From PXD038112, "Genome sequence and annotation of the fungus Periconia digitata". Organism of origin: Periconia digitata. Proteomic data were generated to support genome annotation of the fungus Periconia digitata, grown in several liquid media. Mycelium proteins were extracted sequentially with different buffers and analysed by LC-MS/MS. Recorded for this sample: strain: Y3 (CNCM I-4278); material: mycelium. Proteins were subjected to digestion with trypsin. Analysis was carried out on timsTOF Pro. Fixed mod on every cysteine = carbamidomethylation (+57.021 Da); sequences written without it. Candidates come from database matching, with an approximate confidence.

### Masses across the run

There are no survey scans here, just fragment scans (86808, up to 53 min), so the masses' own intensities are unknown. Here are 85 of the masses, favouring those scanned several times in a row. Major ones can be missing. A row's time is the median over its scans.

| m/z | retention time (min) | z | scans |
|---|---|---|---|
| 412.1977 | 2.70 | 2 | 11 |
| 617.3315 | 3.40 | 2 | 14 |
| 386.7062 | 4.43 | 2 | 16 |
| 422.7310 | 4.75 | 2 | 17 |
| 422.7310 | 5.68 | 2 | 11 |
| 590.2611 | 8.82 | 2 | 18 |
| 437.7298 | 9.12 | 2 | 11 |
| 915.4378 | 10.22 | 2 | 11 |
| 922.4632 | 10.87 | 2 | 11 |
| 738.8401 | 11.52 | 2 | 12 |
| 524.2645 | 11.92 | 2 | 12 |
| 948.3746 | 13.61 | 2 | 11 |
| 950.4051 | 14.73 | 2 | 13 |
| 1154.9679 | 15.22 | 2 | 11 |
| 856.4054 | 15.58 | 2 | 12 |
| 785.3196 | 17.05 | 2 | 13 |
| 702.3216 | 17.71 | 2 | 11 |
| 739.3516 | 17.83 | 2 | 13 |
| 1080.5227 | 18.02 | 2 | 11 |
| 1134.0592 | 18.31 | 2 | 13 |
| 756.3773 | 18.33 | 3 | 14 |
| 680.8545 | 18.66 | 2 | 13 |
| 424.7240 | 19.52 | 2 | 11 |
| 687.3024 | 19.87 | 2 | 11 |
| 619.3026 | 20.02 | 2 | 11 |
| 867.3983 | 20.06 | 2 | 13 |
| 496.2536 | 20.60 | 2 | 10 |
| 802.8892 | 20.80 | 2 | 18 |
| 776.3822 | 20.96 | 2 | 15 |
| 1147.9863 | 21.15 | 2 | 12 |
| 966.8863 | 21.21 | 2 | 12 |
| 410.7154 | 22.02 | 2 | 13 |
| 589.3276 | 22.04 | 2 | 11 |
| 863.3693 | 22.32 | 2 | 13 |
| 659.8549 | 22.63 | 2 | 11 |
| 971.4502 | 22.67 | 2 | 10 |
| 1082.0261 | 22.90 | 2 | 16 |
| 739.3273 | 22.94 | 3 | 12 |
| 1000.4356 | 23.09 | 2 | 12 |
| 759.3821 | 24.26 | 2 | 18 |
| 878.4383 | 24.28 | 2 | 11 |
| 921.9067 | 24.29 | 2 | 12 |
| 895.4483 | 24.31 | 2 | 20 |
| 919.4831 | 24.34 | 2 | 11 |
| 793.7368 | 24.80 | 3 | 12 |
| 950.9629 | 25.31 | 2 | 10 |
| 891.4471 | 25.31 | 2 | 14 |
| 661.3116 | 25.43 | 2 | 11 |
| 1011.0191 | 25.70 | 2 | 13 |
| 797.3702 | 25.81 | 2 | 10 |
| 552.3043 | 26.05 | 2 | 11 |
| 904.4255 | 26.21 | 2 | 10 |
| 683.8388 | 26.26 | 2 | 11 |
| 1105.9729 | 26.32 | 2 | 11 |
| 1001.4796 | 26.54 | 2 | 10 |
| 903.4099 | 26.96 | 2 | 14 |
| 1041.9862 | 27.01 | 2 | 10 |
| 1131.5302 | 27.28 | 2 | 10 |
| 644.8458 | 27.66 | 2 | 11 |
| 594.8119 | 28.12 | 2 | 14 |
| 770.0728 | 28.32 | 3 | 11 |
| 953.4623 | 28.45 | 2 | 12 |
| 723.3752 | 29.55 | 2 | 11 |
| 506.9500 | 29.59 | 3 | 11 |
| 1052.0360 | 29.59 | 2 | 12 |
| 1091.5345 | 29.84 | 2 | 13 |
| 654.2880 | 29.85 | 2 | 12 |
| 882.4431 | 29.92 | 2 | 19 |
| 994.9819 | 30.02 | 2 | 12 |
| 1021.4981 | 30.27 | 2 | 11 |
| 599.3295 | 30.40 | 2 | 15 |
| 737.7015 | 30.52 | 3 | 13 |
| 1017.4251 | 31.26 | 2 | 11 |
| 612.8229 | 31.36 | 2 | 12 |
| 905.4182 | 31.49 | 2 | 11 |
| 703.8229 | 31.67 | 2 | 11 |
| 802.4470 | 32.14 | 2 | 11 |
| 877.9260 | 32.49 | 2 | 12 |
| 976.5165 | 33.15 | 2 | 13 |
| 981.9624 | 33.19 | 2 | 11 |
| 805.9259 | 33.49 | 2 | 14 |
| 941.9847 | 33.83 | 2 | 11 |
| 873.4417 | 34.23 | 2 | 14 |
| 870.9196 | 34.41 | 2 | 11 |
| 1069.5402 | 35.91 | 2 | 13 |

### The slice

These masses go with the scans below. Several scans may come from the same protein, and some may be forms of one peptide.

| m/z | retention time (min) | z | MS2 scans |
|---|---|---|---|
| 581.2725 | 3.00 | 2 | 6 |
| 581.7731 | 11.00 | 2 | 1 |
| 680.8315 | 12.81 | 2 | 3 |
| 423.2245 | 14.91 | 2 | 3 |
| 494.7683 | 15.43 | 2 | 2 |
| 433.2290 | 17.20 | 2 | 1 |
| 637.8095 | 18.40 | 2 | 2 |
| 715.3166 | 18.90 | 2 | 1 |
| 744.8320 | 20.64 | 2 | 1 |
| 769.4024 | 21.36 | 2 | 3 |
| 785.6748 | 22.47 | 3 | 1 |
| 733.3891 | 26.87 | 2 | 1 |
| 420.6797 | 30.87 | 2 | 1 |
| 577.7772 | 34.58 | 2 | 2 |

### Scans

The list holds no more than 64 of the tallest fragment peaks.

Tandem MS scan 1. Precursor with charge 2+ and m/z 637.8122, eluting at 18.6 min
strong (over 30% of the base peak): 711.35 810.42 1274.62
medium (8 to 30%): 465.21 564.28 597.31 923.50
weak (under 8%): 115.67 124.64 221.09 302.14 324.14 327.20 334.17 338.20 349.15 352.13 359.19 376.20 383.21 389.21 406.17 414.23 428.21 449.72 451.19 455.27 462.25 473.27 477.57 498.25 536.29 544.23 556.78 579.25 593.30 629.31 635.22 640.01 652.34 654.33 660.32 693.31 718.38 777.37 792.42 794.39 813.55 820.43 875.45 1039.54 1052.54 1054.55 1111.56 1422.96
What it could be:
#1 YGMLVGGVDAHR	99%
Protein: Nicotinate-nucleotide pyrophosphorylase [carboxylating] (PDIGIT_LOCUS12159, A0A9W4XSH2)
Explained peaks:
- b2, 221.09
- a3, 324.14
- int. LVGG, 327.20
- b3, 352.13
- y3, 383.21
- y9++, 462.25
- b4, 465.21
- y4, 498.25
- a5, 536.29
- b5, 564.28
- y5, 597.31
- parent-NH3++, 629.31
- y6, 654.33
- b7-H2O, 660.32
- y7, 711.35
- y8-H2O, 792.42
- y8, 810.42
- y9, 923.50
- y10, 1054.55
- y11, 1111.56
- parent, 1274.62

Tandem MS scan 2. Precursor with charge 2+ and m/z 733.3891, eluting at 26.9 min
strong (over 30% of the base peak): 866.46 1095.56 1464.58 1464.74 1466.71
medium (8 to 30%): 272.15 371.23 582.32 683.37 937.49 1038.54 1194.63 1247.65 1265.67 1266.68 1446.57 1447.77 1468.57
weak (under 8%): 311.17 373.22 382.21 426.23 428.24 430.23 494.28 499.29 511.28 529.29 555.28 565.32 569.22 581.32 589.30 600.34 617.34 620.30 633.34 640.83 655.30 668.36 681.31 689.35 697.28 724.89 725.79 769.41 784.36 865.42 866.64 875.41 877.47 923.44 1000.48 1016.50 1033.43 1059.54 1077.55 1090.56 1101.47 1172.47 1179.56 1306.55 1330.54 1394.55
What it could be:
#1 TVAVGTAPTSSSLFK	99%
Protein: VHS domain-containing protein (PDIGIT_LOCUS5238, A0A9W4UDB1)
Explained peaks:
- b4, 371.23
- b6-H2O, 511.28
- b6, 529.29
- y5, 581.32
- b7-H2O, 582.32
- y12-NH3++, 589.30
- b7, 600.34
- y13++, 633.34
- y6, 668.36
- parent-NH3++, 724.89
- y7, 769.41
- y8, 866.46
- y9, 937.49
- y10, 1038.54
- b12, 1059.54
- y11-H2O, 1077.55
- y11, 1095.56
- y12, 1194.63
- y13-H2O, 1247.65
- y13, 1265.67
- y13 13C, 1266.68

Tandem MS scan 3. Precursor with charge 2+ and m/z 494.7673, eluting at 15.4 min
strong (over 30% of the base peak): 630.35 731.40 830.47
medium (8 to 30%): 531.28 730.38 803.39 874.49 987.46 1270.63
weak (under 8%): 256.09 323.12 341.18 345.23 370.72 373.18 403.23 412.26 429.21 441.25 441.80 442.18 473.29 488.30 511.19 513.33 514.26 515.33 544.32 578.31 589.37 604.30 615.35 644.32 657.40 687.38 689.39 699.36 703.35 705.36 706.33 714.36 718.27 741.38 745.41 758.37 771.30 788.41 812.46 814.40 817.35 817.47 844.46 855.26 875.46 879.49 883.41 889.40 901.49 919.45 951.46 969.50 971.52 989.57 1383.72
What it could be:
#1 SAVTVQIDR	99%
Protein: VHS domain-containing protein (PDIGIT_LOCUS5238, A0A9W4UDB1)
Explained peaks:
- b4-H2O, 341.18
- y3, 403.23
- y4-NH3, 514.26
- y4, 531.28
- y5, 630.35
- y6, 731.40
- y7-H2O, 812.46
- y7, 830.47
- y8, 901.49

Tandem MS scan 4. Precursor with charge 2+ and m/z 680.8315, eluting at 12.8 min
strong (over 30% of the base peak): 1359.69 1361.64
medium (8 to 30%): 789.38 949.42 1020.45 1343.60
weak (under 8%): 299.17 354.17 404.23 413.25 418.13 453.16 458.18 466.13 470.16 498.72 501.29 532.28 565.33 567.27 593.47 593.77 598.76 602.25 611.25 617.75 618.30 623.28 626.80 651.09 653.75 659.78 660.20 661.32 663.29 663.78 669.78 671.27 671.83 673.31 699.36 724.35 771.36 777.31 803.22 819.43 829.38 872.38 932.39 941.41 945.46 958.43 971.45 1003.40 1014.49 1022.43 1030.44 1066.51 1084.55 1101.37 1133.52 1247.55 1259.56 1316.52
What it could be:
#1 LNLACQEQQTR	99%
Protein: Trichothecene 3-O-acetyltransferase-like N-terminal domain-containing protein (PDIGIT_LOCUS11100, A0A9W4UL43)
Explained peaks:
- y3, 404.23
- y4, 532.28
- y9++, 567.27
- y5, 661.32
- parent-H2O++, 671.83
- y6-H2O, 771.36
- y6, 789.38
- b7, 829.38
- y7-NH3, 932.39
- y7, 949.42
- y8-NH3, 1003.40
- y8, 1020.45
- y9, 1133.52
- y10, 1247.55

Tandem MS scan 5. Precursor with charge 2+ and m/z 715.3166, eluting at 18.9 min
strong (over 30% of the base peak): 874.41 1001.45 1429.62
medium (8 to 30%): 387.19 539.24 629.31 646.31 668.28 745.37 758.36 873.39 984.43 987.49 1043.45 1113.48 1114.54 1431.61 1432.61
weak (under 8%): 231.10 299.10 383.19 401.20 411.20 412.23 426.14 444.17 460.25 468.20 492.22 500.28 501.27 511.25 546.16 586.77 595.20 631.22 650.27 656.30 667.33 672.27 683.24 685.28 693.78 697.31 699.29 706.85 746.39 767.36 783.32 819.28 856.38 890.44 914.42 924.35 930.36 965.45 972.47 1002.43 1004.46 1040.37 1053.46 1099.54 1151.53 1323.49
What it could be:
#1 EGEIQDEELPDR	99%
Protein: Trichothecene 3-O-acetyltransferase-like N-terminal domain-containing protein (PDIGIT_LOCUS11100, A0A9W4UL43)
Explained peaks:
- y3, 387.19
- b4-H2O, 411.20
- y8-H2O++, 492.22
- y4, 500.28
- b5-H2O, 539.24
- y5, 629.31
- b6, 672.27
- y6, 758.36
- b7-H2O, 783.32
- y7-NH3, 856.38
- y7, 873.39
- b8, 930.36
- y8-NH3, 984.43
- y8, 1001.45
- b9, 1043.45
- y9, 1114.54

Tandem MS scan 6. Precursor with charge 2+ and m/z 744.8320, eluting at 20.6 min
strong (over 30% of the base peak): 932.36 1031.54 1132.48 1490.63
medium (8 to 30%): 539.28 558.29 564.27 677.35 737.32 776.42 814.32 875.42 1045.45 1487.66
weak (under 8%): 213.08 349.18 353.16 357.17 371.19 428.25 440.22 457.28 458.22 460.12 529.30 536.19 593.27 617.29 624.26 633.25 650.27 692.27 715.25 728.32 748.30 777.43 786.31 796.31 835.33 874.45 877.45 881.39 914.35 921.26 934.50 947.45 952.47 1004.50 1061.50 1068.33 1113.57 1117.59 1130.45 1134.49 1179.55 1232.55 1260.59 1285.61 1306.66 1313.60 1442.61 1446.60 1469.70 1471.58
What it could be:
#1 GEAVSLPSDHANYE	90%
Protein: Glutathione S-transferase (PDIGIT_LOCUS4773, A0A9W4U8W8)
Explained peaks:
- b4, 357.17
- b6-H2O, 539.28
- y5, 633.25
- y6, 748.30
- y7, 835.33
- y8-H2O, 914.35
- y8, 932.36
- y9, 1045.45
- y10, 1132.48

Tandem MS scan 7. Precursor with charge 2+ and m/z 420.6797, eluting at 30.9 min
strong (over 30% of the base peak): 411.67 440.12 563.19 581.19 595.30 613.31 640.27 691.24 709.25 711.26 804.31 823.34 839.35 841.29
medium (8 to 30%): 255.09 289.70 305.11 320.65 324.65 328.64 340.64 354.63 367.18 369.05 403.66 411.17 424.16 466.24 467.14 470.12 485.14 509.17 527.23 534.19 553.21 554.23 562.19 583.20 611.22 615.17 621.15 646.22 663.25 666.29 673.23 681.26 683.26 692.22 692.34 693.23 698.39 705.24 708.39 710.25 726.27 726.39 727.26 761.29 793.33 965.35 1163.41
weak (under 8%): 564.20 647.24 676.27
What it could be: no reliable match

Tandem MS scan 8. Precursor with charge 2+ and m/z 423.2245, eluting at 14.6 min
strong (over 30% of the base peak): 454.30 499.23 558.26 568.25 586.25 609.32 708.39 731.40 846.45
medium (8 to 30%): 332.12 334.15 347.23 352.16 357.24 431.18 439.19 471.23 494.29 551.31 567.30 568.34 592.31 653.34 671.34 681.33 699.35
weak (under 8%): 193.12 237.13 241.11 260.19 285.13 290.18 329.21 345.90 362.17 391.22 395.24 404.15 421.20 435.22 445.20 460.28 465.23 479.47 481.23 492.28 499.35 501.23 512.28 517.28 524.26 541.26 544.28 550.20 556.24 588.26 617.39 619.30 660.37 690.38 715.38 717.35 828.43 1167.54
What it could be:
#1 HVDFSLK	99%
Protein: Nicotinate-nucleotide pyrophosphorylase [carboxylating] (PDIGIT_LOCUS12159, A0A9W4XSH2)
Explained peaks:
- b2, 237.13
- b4-H2O++, 241.11
- y2, 260.19
- b3-H2O, 334.15
- y3, 347.23
- b3, 352.16
- int. VDF, 362.17
- a4, 471.23
- y4, 494.29
- b4, 499.23
- a5, 558.26
- b5-H2O, 568.25
- b5, 586.25
- y5, 609.32
- b6-H2O, 681.33
- y6-H2O, 690.38
- y6, 708.39

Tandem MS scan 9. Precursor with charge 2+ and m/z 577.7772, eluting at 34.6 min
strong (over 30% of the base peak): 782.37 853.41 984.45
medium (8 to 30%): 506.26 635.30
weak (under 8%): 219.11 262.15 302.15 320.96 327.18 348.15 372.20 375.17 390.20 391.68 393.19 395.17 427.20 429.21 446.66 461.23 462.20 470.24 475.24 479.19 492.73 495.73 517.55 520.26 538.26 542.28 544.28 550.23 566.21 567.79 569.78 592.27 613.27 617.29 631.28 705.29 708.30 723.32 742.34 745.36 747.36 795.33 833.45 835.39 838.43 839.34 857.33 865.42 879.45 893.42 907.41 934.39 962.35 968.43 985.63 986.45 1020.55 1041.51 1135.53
What it could be:
#1 GLMAFEIMDK	99%
Protein: VHS domain-containing protein (PDIGIT_LOCUS5238, A0A9W4UDB1)
Explained peaks:
- b3, 302.15
- int. AFE, 348.15
- y3-H2O, 375.17
- int. FEI, 390.20
- y6++, 391.68
- int. AFEI, 461.23
- int. MAFE, 479.19
- y8++, 492.73
- y4, 506.26
- b5, 520.26
- y5-H2O, 617.29
- b6-H2O, 631.28
- y5, 635.30
- y6, 782.37
- y7-H2O, 835.39
- y7, 853.41
- a8, 865.42
- b8, 893.42
- y8, 984.45

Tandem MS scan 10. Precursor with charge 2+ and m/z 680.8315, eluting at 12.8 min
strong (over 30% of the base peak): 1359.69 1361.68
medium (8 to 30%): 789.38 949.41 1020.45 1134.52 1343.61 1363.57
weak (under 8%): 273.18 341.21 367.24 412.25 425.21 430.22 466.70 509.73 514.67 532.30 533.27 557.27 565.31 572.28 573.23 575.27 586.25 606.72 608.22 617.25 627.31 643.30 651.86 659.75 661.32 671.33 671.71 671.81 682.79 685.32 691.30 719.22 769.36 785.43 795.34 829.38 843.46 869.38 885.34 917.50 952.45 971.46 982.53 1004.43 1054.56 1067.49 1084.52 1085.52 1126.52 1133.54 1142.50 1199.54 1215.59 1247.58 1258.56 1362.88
The same precursor as scan 4 and at about the same time. Recurring here: scan 4's b7, y5, y6, y7, y8 and y9.
What it could be:
#1 LNLACQEQQTR	99%
Protein: Trichothecene 3-O-acetyltransferase-like N-terminal domain-containing protein (PDIGIT_LOCUS11100, A0A9W4UL43)
Explained peaks:
- b3, 341.21
- b4, 412.25
- y7-NH3++, 466.70
- b5, 572.28
- y5-H2O, 643.30
- y5, 661.32
- parent-H2O++, 671.81
- y6, 789.38
- b7, 829.38
- y7, 949.41
- y8, 1020.45
- b9-H2O, 1067.49
- b9, 1085.52
- y9, 1133.54
- y10, 1247.58

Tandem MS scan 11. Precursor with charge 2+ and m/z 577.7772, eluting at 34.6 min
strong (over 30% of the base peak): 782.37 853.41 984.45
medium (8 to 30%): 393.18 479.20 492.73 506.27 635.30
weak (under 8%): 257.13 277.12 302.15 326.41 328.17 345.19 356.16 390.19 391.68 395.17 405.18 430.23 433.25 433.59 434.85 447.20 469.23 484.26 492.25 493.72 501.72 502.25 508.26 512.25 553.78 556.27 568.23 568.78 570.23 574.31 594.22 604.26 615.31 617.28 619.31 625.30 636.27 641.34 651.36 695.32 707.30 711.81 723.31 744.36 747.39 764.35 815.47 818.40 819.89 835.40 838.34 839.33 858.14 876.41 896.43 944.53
The same precursor as scan 9 and at about the same time. Shared peaks include that scan's y4, y5, y6, y7, y8 and y8++.
What it could be:
#1 GLMAFEIMDK	99%
Protein: VHS domain-containing protein (PDIGIT_LOCUS5238, A0A9W4UDB1)
Explained peaks:
- int. FE, 277.12
- y3, 393.18
- int. MAFE, 479.20
- y8++, 492.73
- b5-H2O, 502.25
- y4, 506.27
- parent-H2O++, 568.78
- y5-H2O, 617.28
- y5, 635.30
- y6-H2O, 764.35
- y6, 782.37
- y7-H2O, 835.40
- y7, 853.41
- y8, 984.45

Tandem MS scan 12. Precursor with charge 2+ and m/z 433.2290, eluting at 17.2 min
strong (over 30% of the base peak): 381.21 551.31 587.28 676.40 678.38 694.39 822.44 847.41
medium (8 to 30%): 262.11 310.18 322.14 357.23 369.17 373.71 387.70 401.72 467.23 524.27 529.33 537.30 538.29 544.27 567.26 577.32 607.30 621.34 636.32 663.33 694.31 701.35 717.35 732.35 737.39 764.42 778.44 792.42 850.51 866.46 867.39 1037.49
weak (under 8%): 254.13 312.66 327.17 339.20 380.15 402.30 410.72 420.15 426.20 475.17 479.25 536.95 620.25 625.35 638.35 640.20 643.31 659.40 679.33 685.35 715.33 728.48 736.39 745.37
What it could be:
#1 QWAVAYK	45%
Protein: VHS domain-containing protein (PDIGIT_LOCUS5238, A0A9W4UDB1), if the peptide is right
Explained peaks:
- y2, 310.18
- y3, 381.21
- b4-H2O, 467.23
- b5-H2O, 538.29
- y5, 551.31
- b6-H2O, 701.35
- y6, 737.39

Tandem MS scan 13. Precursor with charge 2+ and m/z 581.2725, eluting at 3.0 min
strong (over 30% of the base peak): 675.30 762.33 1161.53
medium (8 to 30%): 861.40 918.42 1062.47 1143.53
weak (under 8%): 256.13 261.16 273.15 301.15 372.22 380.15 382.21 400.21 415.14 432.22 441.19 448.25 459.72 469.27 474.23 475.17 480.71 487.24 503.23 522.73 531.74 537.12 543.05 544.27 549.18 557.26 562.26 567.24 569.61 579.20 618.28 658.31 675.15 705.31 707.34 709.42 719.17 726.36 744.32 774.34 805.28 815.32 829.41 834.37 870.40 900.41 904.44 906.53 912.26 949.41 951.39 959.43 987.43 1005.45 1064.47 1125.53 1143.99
What it could be: unassigned

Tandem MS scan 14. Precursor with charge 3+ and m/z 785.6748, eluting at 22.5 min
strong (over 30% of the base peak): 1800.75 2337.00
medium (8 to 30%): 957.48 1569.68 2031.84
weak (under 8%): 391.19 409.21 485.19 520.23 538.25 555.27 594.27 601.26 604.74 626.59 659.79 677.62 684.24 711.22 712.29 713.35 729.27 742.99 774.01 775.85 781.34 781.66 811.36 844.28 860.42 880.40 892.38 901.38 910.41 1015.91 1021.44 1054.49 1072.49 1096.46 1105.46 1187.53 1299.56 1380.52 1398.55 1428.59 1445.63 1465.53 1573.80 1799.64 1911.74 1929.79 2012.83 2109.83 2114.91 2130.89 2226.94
What it could be:
#1 QPVTEPEEEEDDPFGDSHAVK	99%
Protein: VHS domain-containing protein (PDIGIT_LOCUS5238, A0A9W4UDB1)
Explained peaks:
- b4-NH3, 409.21
- int. EPEE, 485.19
- b5-NH3, 538.25
- b5, 555.27
- y11++, 594.27
- y18+++, 677.62
- y7, 713.35
- y20+++, 742.99
- y8, 860.42
- y16-NH3++, 892.38
- b8, 910.41
- y9, 957.48
- y18++, 1015.91
- b9-H2O, 1021.44
- y10-H2O, 1054.49
- y10, 1072.49
- b20-NH3++, 1096.46
- y20-NH3++, 1105.46
- y11, 1187.53
- y12-NH3, 1299.56
- b12-H2O, 1380.52
- b12, 1398.55
- y13-NH3, 1428.59
- y13, 1445.63
- y16, 1800.75
- y17, 1929.79
- y18-H2O, 2012.83
- b19, 2109.83
- y20, 2226.94

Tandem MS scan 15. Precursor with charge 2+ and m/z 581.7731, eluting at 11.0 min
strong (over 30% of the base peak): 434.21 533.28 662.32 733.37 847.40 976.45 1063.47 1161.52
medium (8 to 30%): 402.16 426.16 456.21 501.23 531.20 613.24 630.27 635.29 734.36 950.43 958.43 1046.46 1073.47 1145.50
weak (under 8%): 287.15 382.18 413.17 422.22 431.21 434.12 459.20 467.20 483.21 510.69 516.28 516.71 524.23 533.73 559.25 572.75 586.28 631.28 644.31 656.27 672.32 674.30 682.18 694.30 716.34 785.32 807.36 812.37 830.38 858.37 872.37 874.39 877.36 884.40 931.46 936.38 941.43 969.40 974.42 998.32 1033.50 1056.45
What it could be:
#1 VSENAEVMQR	99%
Protein: VHS domain-containing protein (PDIGIT_LOCUS5238, A0A9W4UDB1)
Explained peaks:
- int. SENA, 402.16
- b4-NH3, 413.17
- y3, 434.21
- b5-H2O, 483.21
- b5, 501.23
- y4, 533.28
- b6-NH3, 613.24
- b6, 630.27
- y5-H2O, 644.31
- y5, 662.32
- y6-NH3, 716.34
- y6, 733.37
- y7-NH3, 830.38
- y7, 847.40
- y8-H2O, 958.43
- y8, 976.45
- y9-NH3, 1046.46
- y9, 1063.47

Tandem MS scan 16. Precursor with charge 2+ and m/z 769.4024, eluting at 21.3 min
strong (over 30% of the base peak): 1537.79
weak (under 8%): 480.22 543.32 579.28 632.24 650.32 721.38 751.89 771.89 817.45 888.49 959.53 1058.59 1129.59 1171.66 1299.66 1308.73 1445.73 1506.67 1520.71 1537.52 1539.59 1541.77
What it could be:
#1 DNHIVAAGSITNAVR	90%
Protein: Nicotinate-nucleotide pyrophosphorylase [carboxylating] (PDIGIT_LOCUS12159, A0A9W4XSH2)
Explained peaks:
- b4, 480.22
- b5, 579.28
- b6, 650.32
- y8, 817.45
- y9, 888.49
- y10, 959.53
- y11, 1058.59
- y12, 1171.66
- y13, 1308.73
- parent, 1537.79

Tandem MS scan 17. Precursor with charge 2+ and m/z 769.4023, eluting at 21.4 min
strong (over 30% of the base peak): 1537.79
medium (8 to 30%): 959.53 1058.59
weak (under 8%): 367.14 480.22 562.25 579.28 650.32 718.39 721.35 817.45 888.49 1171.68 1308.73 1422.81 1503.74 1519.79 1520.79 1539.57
The same precursor as scan 16 and at about the same time. The peaks in common include scan 16's b5, b6, y8, y9, y10, y11, y12 and y13.
What it could be:
#1 DNHIVAAGSITNAVR	99%
Protein: Nicotinate-nucleotide pyrophosphorylase [carboxylating] (PDIGIT_LOCUS12159, A0A9W4XSH2)
Explained peaks:
- b3, 367.14
- b4, 480.22
- b5-NH3, 562.25
- b5, 579.28
- b6, 650.32
- b7, 721.35
- y8, 817.45
- y9, 888.49
- y10, 959.53
- y11, 1058.59
- y12, 1171.68
- y13, 1308.73
- parent, 1537.79

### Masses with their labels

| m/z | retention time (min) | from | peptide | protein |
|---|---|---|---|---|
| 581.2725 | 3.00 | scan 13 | unlabelled | - |
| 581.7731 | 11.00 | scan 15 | VSENAEVMQR | VHS domain-containing protein (A0A9W4UDB1) |
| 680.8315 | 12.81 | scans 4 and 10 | LNLACQEQQTR | Trichothecene 3-O-acetyltransferase-like N-terminal domain-containing protein (A0A9W4UL43) |
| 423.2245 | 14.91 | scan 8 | HVDFSLK | Nicotinate-nucleotide pyrophosphorylase [carboxylating] (A0A9W4XSH2) |
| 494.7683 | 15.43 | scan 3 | SAVTVQIDR | VHS domain-containing protein (A0A9W4UDB1) |
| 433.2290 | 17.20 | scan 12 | QWAVAYK (only a guess) | VHS domain-containing protein (A0A9W4UDB1), if the peptide is right |
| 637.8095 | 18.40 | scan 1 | YGMLVGGVDAHR | Nicotinate-nucleotide pyrophosphorylase [carboxylating] (A0A9W4XSH2) |
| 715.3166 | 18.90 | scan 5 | EGEIQDEELPDR | Trichothecene 3-O-acetyltransferase-like N-terminal domain-containing protein (A0A9W4UL43) |
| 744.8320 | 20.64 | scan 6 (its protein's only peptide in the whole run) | GEAVSLPSDHANYE | Glutathione S-transferase (A0A9W4U8W8) (rests on one peptide) |
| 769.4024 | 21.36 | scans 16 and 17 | DNHIVAAGSITNAVR | Nicotinate-nucleotide pyrophosphorylase [carboxylating] (A0A9W4XSH2) |
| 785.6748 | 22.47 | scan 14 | QPVTEPEEEEDDPFGDSHAVK | VHS domain-containing protein (A0A9W4UDB1) |
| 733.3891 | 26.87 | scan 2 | TVAVGTAPTSSSLFK | VHS domain-containing protein (A0A9W4UDB1) |
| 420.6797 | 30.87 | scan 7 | unlabelled | - |
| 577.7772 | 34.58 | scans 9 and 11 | GLMAFEIMDK | VHS domain-containing protein (A0A9W4UDB1) |

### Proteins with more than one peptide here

- Scans 1, 8, 16 and 17: 3 peptides of Nicotinate-nucleotide pyrophosphorylase [carboxylating] (PDIGIT_LOCUS12159, A0A9W4XSH2). These scans cover residues 156-167, 178-192 and 291-297 of its 303 residues.
- Scans 2, 3, 9, 11, 14 and 15: 5 peptides of VHS domain-containing protein (PDIGIT_LOCUS5238, A0A9W4UDB1). These scans cover residues 90-98, 277-291, 341-350, 387-396 and 440-460 of its 473 residues. Scan 12 may belong here too.
- Scans 4, 5 and 10: 2 peptides of Trichothecene 3-O-acetyltransferase-like N-terminal domain-containing protein (PDIGIT_LOCUS11100, A0A9W4UL43). These scans cover residues 237-248 and 344-354 of its 548 residues.